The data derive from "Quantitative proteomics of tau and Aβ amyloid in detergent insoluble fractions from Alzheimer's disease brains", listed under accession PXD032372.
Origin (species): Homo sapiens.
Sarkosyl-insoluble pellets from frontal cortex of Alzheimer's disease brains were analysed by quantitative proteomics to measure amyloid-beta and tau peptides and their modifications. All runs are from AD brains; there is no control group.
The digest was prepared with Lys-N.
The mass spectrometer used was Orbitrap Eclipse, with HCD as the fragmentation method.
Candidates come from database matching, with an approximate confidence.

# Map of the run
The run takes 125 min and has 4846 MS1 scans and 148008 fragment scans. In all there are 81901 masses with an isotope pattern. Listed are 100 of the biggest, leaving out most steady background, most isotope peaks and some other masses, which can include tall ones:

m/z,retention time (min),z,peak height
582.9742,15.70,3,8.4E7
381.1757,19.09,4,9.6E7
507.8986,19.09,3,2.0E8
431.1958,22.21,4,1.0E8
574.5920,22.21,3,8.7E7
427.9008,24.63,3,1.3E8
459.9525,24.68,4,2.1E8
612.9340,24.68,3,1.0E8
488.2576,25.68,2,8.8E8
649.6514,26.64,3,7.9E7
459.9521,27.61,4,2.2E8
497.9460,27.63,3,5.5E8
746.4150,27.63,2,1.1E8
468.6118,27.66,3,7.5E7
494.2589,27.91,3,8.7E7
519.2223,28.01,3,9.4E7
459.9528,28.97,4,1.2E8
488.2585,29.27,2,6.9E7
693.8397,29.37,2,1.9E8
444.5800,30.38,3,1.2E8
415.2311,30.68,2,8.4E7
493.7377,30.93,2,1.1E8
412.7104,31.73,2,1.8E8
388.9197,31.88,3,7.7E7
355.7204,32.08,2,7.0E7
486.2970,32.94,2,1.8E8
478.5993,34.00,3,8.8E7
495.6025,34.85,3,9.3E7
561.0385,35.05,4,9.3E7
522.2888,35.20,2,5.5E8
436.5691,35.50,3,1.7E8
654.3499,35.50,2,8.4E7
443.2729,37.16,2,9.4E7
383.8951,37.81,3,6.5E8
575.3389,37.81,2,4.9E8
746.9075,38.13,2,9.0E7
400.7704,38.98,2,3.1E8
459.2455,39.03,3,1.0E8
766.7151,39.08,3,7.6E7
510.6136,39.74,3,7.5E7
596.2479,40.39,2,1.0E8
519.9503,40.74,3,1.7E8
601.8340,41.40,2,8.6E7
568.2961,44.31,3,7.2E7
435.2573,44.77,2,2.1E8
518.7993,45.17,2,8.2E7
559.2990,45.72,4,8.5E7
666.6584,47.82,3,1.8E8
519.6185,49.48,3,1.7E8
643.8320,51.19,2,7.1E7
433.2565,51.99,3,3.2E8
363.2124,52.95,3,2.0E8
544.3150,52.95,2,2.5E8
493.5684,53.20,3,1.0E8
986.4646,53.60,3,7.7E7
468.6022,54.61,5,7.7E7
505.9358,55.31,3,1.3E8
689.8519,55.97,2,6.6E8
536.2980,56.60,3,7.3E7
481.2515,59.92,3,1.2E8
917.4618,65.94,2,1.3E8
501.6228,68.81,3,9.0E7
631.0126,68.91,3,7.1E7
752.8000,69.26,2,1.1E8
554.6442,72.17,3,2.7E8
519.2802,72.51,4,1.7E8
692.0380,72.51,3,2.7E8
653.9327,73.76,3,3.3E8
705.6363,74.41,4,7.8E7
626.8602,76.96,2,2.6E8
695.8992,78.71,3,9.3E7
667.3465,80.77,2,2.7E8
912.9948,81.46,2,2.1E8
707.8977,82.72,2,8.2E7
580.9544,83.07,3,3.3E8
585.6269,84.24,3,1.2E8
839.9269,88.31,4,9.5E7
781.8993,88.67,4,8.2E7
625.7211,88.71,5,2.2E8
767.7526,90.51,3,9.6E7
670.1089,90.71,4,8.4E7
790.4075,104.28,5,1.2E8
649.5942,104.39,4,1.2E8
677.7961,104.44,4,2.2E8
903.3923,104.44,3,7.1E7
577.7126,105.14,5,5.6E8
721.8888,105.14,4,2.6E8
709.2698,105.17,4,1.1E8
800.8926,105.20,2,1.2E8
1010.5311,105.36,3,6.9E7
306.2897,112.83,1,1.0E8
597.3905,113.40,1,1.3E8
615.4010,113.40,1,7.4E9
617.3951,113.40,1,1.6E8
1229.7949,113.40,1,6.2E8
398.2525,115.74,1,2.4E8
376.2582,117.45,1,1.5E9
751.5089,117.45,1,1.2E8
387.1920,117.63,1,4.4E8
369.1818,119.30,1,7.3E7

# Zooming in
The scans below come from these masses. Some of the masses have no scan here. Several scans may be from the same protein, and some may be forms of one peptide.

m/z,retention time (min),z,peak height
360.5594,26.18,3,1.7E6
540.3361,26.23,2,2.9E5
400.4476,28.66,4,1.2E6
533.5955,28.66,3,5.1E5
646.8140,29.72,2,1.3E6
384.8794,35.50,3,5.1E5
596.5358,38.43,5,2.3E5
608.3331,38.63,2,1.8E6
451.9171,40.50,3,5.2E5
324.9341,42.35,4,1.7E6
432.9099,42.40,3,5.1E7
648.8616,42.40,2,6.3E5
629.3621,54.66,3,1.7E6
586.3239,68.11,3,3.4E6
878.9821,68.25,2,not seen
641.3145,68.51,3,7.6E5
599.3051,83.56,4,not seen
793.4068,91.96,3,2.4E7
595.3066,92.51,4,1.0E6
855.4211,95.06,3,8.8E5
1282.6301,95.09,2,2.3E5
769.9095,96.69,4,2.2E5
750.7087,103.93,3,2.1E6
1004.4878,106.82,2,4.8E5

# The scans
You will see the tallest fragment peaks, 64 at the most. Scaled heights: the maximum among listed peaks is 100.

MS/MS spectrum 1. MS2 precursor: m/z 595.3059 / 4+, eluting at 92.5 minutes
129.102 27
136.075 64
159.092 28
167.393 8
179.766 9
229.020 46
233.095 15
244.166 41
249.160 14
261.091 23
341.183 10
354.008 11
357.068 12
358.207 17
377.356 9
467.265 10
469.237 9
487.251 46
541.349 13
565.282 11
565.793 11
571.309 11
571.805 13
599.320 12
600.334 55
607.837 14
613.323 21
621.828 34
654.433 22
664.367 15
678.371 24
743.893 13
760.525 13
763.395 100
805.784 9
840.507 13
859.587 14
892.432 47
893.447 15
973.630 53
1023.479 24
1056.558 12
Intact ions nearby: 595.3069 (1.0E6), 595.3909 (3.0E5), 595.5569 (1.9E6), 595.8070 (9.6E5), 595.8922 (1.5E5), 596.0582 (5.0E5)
Fragment ions: {"763.395": "y6", "136.075": "immonium Y", "600.334": "y5", "892.432": "y7", "487.251": "y4", "244.166": "y2", "621.828": "b11^2+", "159.092": "immonium W", "129.102": "y1-H2O", "678.371": "b12^2+", "1023.479": "y8", "261.091": "int(ME)", "654.433": "b6", "613.323": "b11-NH3^2+", "358.207": "y3", "233.095": "int(ME-CO)", "743.893": "b13^2+", "840.507": "b7", "571.805": "b10^2+ iso1", "541.349": "b5", "571.309": "b10^2+", "341.183": "y3-NH3", "469.237": "y4-H2O"}
Proposed peptide: KNKGIIWGEDTLMEYLENPK
Match probability: 99%

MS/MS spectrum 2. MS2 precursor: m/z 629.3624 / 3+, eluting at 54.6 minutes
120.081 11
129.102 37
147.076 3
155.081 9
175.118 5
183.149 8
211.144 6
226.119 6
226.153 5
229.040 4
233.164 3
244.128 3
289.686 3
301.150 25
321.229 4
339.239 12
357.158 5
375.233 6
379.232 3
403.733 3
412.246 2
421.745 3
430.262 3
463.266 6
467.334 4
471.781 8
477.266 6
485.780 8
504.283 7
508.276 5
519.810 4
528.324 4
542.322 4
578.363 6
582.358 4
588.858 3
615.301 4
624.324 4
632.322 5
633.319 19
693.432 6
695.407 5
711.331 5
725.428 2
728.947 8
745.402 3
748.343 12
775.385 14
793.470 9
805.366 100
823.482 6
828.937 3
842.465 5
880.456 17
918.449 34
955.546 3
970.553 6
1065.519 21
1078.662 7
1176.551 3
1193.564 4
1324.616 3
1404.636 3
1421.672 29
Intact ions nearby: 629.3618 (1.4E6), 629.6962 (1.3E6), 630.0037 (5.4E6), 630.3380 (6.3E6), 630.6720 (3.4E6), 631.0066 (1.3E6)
Fragment ions: {"301.150": "y4", "793.470": "b16^2+", "728.947": "b15^2+", "1078.662": "b11", "693.432": "b14^2+", "226.153": "b2", "582.358": "b6", "147.076": "y2"}
Proposed peptide: KPVSAVKPTVAPPLAEPGAG
Match probability: 90%
Probable co-eluting peptide: KPIKPMQFLGDEETVR/3 at m/z 630.00, with y1 175.118, b3 339.239, y3 375.233, b4 467.334, y5 633.319, y6 748.343, y7 805.366, b7 823.482, y8 918.449, b8 970.553, y9 1065.519, y11 1324.616, y12 1421.672

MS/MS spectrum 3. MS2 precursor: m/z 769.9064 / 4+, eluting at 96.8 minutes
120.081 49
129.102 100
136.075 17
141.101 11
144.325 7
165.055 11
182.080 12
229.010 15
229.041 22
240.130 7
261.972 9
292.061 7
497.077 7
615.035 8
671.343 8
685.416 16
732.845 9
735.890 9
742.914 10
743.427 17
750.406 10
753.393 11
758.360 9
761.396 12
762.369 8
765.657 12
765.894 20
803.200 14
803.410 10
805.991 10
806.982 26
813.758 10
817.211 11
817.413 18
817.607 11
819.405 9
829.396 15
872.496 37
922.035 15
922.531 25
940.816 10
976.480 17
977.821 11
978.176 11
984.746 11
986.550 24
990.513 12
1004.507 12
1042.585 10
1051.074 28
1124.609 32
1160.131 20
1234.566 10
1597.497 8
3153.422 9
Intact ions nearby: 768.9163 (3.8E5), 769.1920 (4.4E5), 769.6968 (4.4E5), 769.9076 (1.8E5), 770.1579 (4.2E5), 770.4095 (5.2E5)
Fragment ions: {"120.081": "b2-H2O^2+", "872.496": "y15^2+", "1124.609": "y19^2+", "1051.074": "y18^2+", "806.982": "y14^2+", "922.531": "y16^2+ iso1", "986.550": "y17^2+", "1160.131": "y20^2+", "976.480": "b9", "685.416": "y12^2+", "922.035": "y16^2+", "829.396": "b8", "765.657": "p-NH3^4+", "940.816": "y25^3+", "1234.566": "b11", "732.845": "b13^2+", "758.360": "b7", "615.035": "y16^3+", "240.130": "b2-NH3"}
Proposed peptide: KQAEETAAFEEVMKDLSLTRAARLQLQ
Match probability: 90%

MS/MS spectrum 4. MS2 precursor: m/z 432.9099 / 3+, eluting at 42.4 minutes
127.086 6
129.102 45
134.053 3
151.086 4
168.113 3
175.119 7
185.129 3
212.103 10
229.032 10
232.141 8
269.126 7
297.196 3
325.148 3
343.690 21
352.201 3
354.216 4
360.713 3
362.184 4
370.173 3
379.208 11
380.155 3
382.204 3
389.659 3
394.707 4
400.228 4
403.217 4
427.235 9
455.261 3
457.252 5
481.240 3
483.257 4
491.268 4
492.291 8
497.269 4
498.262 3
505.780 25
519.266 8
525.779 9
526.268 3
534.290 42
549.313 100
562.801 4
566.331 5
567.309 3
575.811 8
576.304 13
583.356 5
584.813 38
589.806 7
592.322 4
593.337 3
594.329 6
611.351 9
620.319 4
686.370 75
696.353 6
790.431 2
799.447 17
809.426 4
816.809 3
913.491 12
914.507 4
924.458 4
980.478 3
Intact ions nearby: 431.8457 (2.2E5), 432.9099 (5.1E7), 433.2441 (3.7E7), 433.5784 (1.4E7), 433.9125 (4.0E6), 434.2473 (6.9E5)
Fragment ions: {"549.313": "y5", "686.370": "y6", "534.290": "y10^2+", "584.813": "y11^2+", "505.780": "y9^2+", "343.690": "y6^2+", "799.447": "y7", "576.304": "y11-NH3^2+", "913.491": "y8", "379.208": "y3", "212.103": "int(PN)", "427.235": "p-NH3^3+", "525.779": "y10-NH3^2+", "611.351": "b6", "232.141": "y2", "492.291": "y4", "575.811": "y11-H2O^2+", "519.266": "int(PNLHG)", "175.119": "y1", "269.126": "int(GPN)", "594.329": "b6-NH3", "457.252": "y8^2+", "583.356": "a6", "362.184": "y3-NH3", "400.228": "y7^2+", "394.707": "b8-NH3^2+", "403.217": "b8^2+", "497.269": "y9-NH3^2+", "593.337": "b6-H2O", "370.173": "int(TGPN)", "481.240": "b5-NH3", "382.204": "int(GPNL)", "498.262": "b5"}
Proposed peptide: KTGPNLHGLFGR
Match probability: 99%

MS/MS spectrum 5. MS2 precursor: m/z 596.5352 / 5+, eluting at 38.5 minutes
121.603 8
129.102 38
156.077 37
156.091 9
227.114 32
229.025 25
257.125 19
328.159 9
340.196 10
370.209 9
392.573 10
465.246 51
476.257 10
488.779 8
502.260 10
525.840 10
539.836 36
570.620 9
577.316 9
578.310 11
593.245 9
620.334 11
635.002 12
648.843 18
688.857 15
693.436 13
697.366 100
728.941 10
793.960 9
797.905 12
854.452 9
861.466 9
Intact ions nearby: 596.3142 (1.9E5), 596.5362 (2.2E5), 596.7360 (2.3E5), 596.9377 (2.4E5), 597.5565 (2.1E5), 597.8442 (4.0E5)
Fragment ions: {"697.366": "y13^2+", "465.246": "y13^3+", "539.836": "b11^2+", "648.843": "y12^2+", "688.857": "y13-NH3^2+", "693.436": "b14^2+", "620.334": "y11^2+", "392.573": "b12^3+", "728.941": "b15^2+"}
Proposed peptide: KPVSAVKPTVAPPLAEPGAGKGLRSEHRE
Match probability: 90%

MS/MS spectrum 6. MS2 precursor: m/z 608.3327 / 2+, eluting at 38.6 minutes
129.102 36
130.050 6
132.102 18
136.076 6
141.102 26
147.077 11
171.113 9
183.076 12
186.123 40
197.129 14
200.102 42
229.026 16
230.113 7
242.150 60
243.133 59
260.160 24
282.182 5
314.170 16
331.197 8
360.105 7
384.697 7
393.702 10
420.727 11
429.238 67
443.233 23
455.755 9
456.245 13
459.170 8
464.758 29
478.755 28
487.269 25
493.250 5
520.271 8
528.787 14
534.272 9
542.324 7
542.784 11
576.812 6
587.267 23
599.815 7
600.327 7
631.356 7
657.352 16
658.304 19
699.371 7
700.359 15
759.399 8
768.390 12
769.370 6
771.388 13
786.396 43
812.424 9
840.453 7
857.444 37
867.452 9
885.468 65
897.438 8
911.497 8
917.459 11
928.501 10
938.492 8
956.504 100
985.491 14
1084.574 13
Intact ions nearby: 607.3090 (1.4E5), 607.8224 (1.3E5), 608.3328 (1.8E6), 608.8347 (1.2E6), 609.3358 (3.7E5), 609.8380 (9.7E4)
Fragment ions: {"956.504": "b8", "885.468": "b7", "242.150": "y2-H2O", "243.133": "y2-NH3", "478.755": "b8^2+", "260.160": "y2", "443.233": "b7^2+", "132.102": "y1", "314.170": "y3-NH3", "542.784": "b9^2+", "867.452": "b7-H2O", "534.272": "b9-NH3^2+", "938.492": "b8-H2O", "331.197": "y3", "599.815": "p-NH3^2+"}
Proposed peptide: KQEEEKLAQL
Match probability: 80%
Competing matches: EVNIKTAEAQL (10%)
Another sequence also explains some of the peaks.

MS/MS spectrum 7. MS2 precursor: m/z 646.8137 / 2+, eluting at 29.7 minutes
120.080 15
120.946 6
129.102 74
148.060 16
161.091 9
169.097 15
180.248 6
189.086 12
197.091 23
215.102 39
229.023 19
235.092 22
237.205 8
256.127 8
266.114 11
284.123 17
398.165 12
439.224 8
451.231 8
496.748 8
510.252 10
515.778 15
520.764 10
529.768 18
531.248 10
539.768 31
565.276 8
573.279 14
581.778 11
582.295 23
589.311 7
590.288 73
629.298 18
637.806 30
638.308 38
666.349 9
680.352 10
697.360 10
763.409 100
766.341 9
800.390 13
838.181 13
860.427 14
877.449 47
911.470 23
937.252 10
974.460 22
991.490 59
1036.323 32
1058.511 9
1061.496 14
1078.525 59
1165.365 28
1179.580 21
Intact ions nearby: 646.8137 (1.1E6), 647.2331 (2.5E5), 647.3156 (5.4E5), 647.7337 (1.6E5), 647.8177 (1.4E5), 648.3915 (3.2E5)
Fragment ions: {"763.409": "y6", "590.288": "y10^2+", "1078.525": "y9", "991.490": "y8", "877.449": "y7", "215.102": "b2", "638.308": "p-NH3^2+", "539.768": "y9^2+", "637.806": "p-H2O^2+", "197.091": "b2-H2O", "911.470": "b8", "974.460": "y8-NH3", "235.092": "y2", "1179.580": "y10", "529.768": "b9^2+", "284.123": "b3-H2O", "148.060": "y1", "120.080": "immonium F", "573.279": "b10^2+", "1061.496": "y9-NH3", "860.427": "y7-NH3", "398.165": "b4-H2O", "189.086": "int(TS)", "581.778": "y10-NH3^2+", "531.248": "y9-NH3^2+", "520.764": "b9-H2O^2+", "510.252": "y4", "161.091": "int(TS-CO)", "666.349": "y5", "766.341": "b7-NH3", "439.224": "y7^2+"}
Proposed peptide: (+42.01)-ATSNNPRKFSE
Match probability: 99%

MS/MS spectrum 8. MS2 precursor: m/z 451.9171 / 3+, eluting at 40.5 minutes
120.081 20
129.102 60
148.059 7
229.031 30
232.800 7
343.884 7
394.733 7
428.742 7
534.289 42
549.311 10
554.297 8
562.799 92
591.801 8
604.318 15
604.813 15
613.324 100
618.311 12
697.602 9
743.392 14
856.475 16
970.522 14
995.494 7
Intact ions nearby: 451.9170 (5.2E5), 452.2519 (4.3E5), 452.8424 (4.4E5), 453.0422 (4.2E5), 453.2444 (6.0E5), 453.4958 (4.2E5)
Against scan 4, the neutral mass is about 57.02 Da heavier. Recurring here: scan 4's y5. Shifted by that mass, divided by the ion's charge: scan 4's y6 to 743.392, y7 to 856.475, y7^2+ to 428.742, y8 to 970.522, y9^2+ to 534.289.
Fragment ions: {"613.324": "y11^2+", "562.799": "y10^2+", "534.289": "y9^2+", "120.081": "immonium F", "856.475": "y7", "604.813": "y11-NH3^2+", "604.318": "y11-H2O^2+", "743.392": "y6", "970.522": "y8", "549.311": "y5", "428.742": "y7^2+"}
Proposed peptide: KTGPNLH(+57.02)GLFGR
Match probability: 70%

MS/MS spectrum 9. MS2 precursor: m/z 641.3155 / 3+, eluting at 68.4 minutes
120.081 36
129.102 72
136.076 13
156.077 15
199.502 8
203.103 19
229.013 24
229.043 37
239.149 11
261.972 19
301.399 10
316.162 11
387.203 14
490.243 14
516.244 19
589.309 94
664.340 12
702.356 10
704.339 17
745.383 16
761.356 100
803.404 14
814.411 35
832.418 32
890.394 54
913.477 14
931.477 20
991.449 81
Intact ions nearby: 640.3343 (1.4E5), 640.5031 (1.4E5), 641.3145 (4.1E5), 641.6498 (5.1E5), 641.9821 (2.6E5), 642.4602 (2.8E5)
Fragment ions: {"761.356": "y6", "589.309": "y4", "991.449": "y8", "890.394": "y7", "120.081": "immonium F", "814.411": "b8-H2O", "832.418": "b8", "931.477": "b9", "516.244": "int(PAFAE)", "704.339": "y5", "745.383": "b7", "387.203": "int(PAFA)", "490.243": "y3", "913.477": "b9-H2O"}
Proposed peptide: KTPAFAESVTEGDVRWE
Match probability: 99%

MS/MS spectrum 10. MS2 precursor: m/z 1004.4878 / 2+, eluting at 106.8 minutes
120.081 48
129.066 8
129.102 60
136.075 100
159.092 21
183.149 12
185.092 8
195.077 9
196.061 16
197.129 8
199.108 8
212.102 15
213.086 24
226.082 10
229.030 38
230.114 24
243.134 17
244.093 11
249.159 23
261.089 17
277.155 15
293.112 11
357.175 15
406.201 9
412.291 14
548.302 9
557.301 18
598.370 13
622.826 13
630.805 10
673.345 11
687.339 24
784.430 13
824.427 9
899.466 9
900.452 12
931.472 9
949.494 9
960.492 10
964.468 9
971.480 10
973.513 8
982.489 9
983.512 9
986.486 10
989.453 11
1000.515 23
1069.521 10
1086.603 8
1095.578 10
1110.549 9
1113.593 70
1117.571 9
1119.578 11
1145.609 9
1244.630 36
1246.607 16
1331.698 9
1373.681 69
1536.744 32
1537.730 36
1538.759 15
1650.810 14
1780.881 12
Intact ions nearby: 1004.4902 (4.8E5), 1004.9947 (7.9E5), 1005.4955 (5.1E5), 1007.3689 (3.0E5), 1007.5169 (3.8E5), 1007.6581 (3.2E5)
Fragment ions: {"136.075": "immonium Y", "1113.593": "b10", "1373.681": "b12", "1244.630": "b11", "1536.744": "b13", "213.086": "y2-NH3", "230.114": "y2", "687.339": "b12^2+", "1000.515": "b9", "249.159": "int(YL-CO)", "159.092": "immonium W", "557.301": "b10^2+", "243.134": "int(LE)", "261.089": "int(ME)", "212.102": "y2-H2O", "277.155": "int(YL)", "357.175": "int(LEN)", "412.291": "b4", "622.826": "b11^2+", "784.430": "b7", "598.370": "b5", "293.112": "int(EY)", "244.093": "int(EN)", "1095.578": "b10-H2O", "226.082": "int(EN-H2O)", "548.302": "b10-H2O^2+", "899.466": "b8", "982.489": "b9-H2O"}
Proposed peptide: KGIIWGEDTLMEYLENP
Match probability: 99%

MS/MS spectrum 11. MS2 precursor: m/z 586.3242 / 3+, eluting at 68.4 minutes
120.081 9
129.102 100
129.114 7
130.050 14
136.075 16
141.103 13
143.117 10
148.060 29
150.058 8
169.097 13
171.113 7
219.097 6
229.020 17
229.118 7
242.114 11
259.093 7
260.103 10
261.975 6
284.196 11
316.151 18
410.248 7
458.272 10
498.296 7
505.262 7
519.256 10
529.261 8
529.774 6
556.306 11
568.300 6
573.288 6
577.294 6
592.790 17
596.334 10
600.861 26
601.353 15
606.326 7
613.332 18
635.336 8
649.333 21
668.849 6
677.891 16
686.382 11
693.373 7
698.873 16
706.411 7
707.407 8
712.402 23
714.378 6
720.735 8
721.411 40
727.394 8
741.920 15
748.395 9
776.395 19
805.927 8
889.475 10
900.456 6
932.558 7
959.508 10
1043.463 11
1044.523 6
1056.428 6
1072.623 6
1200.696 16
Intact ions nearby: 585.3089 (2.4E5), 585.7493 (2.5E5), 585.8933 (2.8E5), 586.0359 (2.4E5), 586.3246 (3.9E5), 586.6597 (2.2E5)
Fragment ions: {"721.411": "b13^2+", "148.060": "y1", "600.861": "b10^2+", "712.402": "b13-H2O^2+", "316.151": "y3", "677.891": "b12^2+", "1200.696": "b10", "136.075": "immonium Y", "130.050": "y1-H2O", "141.103": "b3-H2O^2+", "686.382": "b6-NH3", "242.114": "int(PGS)", "519.256": "y10-NH3^2+", "805.927": "y15-H2O^2+", "129.114": "immonium R", "219.097": "y2"}
Proposed peptide: KLGQYIRLVEPGSPAE
Match probability: 90%

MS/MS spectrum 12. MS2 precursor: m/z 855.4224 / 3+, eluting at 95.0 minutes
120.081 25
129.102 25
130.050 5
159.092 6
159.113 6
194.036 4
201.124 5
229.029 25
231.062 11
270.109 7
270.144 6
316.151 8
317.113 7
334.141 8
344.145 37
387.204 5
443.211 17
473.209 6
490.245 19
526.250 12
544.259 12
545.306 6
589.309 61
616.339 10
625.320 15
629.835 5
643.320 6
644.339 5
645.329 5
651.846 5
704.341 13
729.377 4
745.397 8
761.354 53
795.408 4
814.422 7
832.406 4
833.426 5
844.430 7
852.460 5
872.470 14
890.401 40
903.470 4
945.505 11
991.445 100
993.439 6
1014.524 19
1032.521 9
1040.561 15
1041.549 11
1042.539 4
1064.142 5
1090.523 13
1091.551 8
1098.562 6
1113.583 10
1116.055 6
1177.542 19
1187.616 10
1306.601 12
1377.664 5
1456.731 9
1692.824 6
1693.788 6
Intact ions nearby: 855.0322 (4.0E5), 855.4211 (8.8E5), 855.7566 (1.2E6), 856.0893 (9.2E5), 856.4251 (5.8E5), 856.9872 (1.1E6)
Compared with scan 9, this peptide measures about 642.32 Da heavier. The peaks in common include that scan's y3, y4, y5, y6, y7 and y8.
Fragment ions: {"991.445": "y8", "589.309": "y4", "761.354": "y6", "890.401": "y7", "344.145": "b3", "120.081": "immonium F", "490.245": "y3", "1177.542": "y10", "443.211": "b4", "625.320": "b6-H2O", "1040.561": "b10", "872.470": "b8", "1090.523": "y9", "704.341": "y5", "544.259": "b5", "526.250": "b5-H2O", "1306.601": "y11", "231.062": "b2", "1187.616": "b11", "1456.731": "b14-H2O", "316.151": "a3", "334.141": "y2", "1116.055": "b21^2+", "159.092": "immonium W", "643.320": "b6", "473.209": "y3-NH3", "270.144": "int(TPA)", "387.204": "int(PAFA)", "130.050": "y1-H2O", "201.124": "int(VT)", "629.835": "b12^2+"}
Proposed peptide: DDLVTVKTPAFAESVTEGDVRWE
Match probability: 99%

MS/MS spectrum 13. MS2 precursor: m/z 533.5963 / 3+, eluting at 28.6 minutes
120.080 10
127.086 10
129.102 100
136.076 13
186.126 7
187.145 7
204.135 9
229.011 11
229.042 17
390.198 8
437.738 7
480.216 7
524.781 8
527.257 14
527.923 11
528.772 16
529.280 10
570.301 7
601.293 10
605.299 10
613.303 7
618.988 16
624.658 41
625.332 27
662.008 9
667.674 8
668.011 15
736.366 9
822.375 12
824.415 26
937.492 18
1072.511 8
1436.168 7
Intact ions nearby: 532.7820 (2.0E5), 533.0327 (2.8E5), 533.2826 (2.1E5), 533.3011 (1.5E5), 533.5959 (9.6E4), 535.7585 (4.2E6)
Fragment ions: {"527.257": "y5", "136.076": "immonium Y", "822.375": "b8", "527.923": "p-NH3^3+", "605.299": "b11^2+", "120.080": "immonium F", "601.293": "y11^2+", "204.135": "y2", "390.198": "y4", "1072.511": "b10", "186.126": "b2", "480.216": "b9^2+"}
Proposed peptide: KGPN(+0.98)GYGFHLHGEKG
Match probability: 95%

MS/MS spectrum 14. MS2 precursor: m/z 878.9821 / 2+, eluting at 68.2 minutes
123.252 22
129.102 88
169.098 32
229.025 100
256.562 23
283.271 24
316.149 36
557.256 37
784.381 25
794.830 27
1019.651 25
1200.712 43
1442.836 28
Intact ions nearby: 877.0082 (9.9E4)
Fragment ions: {"1200.712": "b10", "557.256": "y6", "316.149": "y3"}
Proposed peptide: KLGQYIRLVEPGSPAE
Match probability: 60%

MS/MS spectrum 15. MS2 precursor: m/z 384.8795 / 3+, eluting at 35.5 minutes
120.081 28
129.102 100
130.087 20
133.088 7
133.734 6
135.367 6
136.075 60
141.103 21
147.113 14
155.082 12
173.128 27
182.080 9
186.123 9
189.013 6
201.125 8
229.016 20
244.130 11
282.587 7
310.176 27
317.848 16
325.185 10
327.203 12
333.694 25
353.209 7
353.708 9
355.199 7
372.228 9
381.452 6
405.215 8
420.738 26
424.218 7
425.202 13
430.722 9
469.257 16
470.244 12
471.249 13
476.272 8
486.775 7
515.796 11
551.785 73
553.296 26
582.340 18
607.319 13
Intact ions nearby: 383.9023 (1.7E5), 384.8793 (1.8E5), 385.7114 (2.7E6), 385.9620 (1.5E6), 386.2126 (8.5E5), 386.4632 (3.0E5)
Fragment ions: {"129.102": "b2^2+", "136.075": "immonium Y", "310.176": "y2", "333.694": "y6^2+", "130.087": "y1-NH3", "147.113": "y1", "244.130": "b4^2+", "325.185": "y6-NH3^2+", "372.228": "b3", "355.199": "b3-NH3"}
Proposed peptide: KKDDAITAYK
Match probability: 90%
Competing matches: KDKDEYVKK (5%)
Another sequence also explains some of the peaks.

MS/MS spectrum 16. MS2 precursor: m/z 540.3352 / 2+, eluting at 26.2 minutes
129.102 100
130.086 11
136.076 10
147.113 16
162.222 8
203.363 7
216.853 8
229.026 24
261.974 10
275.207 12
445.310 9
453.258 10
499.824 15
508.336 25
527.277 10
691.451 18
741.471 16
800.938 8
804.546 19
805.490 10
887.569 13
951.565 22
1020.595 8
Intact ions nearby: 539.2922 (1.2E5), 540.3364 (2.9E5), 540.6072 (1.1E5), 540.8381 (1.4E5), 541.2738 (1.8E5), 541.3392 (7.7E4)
Fragment ions: {"129.102": "y1-H2O", "508.336": "p-CH4SO^2+", "951.565": "y8", "804.546": "y7", "691.451": "y6", "147.113": "y1", "887.569": "y8-CH4SO", "275.207": "y2", "130.086": "y1-NH3", "445.310": "y4"}
Proposed peptide: KM(+15.99)IFVGIKK
Match probability: 99%

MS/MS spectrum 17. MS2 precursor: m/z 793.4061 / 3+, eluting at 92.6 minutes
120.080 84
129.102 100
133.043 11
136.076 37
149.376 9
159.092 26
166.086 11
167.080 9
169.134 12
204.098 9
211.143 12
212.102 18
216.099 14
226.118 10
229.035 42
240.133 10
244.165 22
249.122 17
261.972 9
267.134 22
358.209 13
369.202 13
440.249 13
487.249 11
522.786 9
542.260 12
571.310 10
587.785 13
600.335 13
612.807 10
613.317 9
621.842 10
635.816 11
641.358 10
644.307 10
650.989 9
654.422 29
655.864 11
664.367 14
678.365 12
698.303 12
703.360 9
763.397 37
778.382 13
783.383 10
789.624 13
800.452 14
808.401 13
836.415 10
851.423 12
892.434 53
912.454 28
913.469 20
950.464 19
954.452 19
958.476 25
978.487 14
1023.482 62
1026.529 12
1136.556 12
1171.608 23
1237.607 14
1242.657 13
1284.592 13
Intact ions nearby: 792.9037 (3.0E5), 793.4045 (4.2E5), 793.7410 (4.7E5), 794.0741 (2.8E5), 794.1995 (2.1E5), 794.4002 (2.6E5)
The same neutral mass as scan 1, at another charge and at about the same time. Shared peaks include that scan's b12^2+, y2, y3, y4, y5, y6, y7 and y8.
Fragment ions: {"129.102": "y1-H2O", "1023.482": "y8", "892.434": "y7", "763.397": "y6", "136.076": "immonium Y", "654.422": "b6", "159.092": "immonium W", "244.165": "y2", "1237.607": "y10", "808.401": "b14^2+", "1242.657": "b11", "600.335": "y5", "358.209": "y3", "678.365": "b12^2+", "1136.556": "y9", "487.249": "y4", "226.118": "b2-NH3", "571.310": "b10^2+", "613.317": "b11-NH3^2+"}
Proposed peptide: KNKGIIWGEDTLMEYLENPK
Match probability: 99%

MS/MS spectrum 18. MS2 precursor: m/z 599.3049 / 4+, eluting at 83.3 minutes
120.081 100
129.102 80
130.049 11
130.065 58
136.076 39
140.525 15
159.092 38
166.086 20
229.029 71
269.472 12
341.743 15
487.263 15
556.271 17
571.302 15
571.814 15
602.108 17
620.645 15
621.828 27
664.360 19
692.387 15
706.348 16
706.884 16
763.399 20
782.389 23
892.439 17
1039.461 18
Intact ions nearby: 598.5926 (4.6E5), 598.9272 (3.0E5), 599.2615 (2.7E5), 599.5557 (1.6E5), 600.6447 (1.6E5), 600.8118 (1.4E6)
Compared with scan 17, the neutral mass is about 15.99 Da heavier. Shared peaks include that scan's b10^2+, y6 and y7. Moved by the same mass: that scan's y8 to 1039.461.
Fragment ions: {"129.102": "y1-H2O", "136.076": "immonium Y", "159.092": "immonium W", "621.828": "b11^2+", "763.399": "y6", "1039.461": "y8", "892.439": "y7", "571.302": "b10^2+"}
Proposed peptide: KNKGIIWGEDTLM(+15.99)EYLENPK
Match probability: 90%

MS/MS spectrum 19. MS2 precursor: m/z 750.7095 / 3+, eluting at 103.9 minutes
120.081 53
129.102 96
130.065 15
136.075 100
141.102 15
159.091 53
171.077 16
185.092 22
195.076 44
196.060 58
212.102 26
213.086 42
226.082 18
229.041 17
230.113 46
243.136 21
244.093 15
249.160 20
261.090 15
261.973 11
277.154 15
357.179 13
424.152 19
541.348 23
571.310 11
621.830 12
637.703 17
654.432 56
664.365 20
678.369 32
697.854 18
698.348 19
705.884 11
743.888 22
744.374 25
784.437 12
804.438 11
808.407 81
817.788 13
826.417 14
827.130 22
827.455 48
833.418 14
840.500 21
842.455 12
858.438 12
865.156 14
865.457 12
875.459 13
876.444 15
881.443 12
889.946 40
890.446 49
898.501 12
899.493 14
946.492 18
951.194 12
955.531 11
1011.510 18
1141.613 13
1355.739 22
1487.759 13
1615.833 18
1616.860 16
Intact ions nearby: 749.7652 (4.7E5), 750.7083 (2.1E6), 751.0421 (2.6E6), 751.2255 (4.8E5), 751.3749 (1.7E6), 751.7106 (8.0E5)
Relative to scan 1, the neutral mass is about 128.09 Da lighter. The peaks in common include that scan's b5, b6, b7, b10^2+, b11^2+, b12^2+ and b13^2+. Shifted by that mass: that scan's y3 to 230.113 (y2 here).
Fragment ions: {"136.075": "immonium Y", "808.407": "b14^2+", "654.432": "b6", "159.091": "immonium W", "890.446": "b15^2+ iso1", "230.113": "y2", "213.086": "y2-NH3", "889.946": "b15^2+", "678.369": "b12^2+", "212.102": "y2-H2O", "541.348": "b5", "1355.739": "b12", "743.888": "b13^2+", "840.500": "b7", "424.152": "int(MEY)", "1615.833": "b14", "946.492": "b16^2+", "1141.613": "b10", "357.179": "int(LEN)", "881.443": "b15-NH3^2+", "621.830": "b11^2+", "571.310": "b10^2+"}
Proposed peptide: KNKGIIWGEDTLMEYLENP
Match probability: 99%

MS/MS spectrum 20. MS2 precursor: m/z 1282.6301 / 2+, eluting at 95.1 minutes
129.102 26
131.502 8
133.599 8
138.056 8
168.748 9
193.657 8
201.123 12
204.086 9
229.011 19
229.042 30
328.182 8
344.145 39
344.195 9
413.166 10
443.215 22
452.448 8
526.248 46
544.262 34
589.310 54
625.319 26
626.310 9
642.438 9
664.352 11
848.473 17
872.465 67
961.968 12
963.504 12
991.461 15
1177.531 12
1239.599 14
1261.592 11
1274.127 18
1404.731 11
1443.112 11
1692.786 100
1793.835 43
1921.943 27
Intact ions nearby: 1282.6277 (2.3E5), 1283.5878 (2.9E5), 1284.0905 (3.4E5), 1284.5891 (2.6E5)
Same neutral mass as scan 12, in a different charge state and at about the same time. The peaks in common include scan 12's b3, b4, b5, b8 and y4.
Fragment ions: {"1692.786": "y15", "872.465": "b8", "589.310": "y4", "526.248": "b5-H2O", "1793.835": "y16", "344.145": "b3", "544.262": "b5", "1921.943": "y17", "625.319": "b6-H2O", "443.215": "b4", "1274.127": "p-NH3^2+", "201.123": "int(VT)"}
Proposed peptide: DDLVTVKTPAFAESVTEGDVRWE
Match probability: 90%

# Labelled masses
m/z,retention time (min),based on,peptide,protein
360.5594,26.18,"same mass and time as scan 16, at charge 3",KM(+15.99)IFVGIKK,CYCS
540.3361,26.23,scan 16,KM(+15.99)IFVGIKK,CYCS
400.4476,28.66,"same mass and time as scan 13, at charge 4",KGPN(+0.98)GYGFHLHGEKG,NHERF1
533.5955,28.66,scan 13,KGPN(+0.98)GYGFHLHGEKG,NHERF1
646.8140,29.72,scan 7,(+42.01)-ATSNNPRKFSE,CRTC1
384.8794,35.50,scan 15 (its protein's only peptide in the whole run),KKDDAITAYK,POLDIP3 (rests on one peptide)
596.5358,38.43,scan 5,KPVSAVKPTVAPPLAEPGAGKGLRSEHRE,DLST
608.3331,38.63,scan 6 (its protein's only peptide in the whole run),KQEEEKLAQL (uncertain),"CCDC191, if the peptide is right (rests on one peptide)"
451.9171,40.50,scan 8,KTGPNLH(+57.02)GLFGR (uncertain),"CYCS, if the peptide is right"
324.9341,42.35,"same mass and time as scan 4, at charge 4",KTGPNLHGLFGR,CYCS
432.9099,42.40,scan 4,KTGPNLHGLFGR,CYCS
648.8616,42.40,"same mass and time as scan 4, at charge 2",KTGPNLHGLFGR,CYCS
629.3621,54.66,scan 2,KPVSAVKPTVAPPLAEPGAG,DLST
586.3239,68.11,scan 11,KLGQYIRLVEPGSPAE,NHERF1
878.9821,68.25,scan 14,KLGQYIRLVEPGSPAE (uncertain),"NHERF1, if the peptide is right"
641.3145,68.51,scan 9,KTPAFAESVTEGDVRWE,DLST
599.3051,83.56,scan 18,KNKGIIWGEDTLM(+15.99)EYLENPK,CYCS
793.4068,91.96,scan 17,KNKGIIWGEDTLMEYLENPK,CYCS
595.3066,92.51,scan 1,KNKGIIWGEDTLMEYLENPK,CYCS
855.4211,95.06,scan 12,DDLVTVKTPAFAESVTEGDVRWE,DLST
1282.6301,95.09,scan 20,DDLVTVKTPAFAESVTEGDVRWE,DLST
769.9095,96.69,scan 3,KQAEETAAFEEVMKDLSLTRAARLQLQ,CRTC1
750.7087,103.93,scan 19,KNKGIIWGEDTLMEYLENP,CYCS
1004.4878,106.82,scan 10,KGIIWGEDTLMEYLENP,CYCS

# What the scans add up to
- Scans 1, 4, 10, 16, 17, 18 and 19: 5 peptides of Cytochrome c (CYCS, P99999). These scans cover residues 28-39, 54-73 and 80-88 of its 105 residues. Scan 8 may belong here too.
- Scans 2, 5, 9, 12 and 20: 4 peptides of Dihydrolipoyllysine-residue succinyltransferase component of 2-oxoglutarate dehydrogenase complex, mitochondrial (DLST, P36957). These scans cover residues 68-90 and 197-225 of its 453 residues.
- Scans 3 and 7: 2 peptides of CREB-regulated transcription coactivator 1 (CRTC1, Q6UUV9). These scans cover residues 2-12 and 20-46 of its 634 residues.
- Scans 11 and 13: 2 peptides of Na(+)/H(+) exchange regulatory cofactor NHE-RF1 (NHERF1, O14745). These scans cover residues 19-49 of its 358 residues. Scan 14 may belong here too.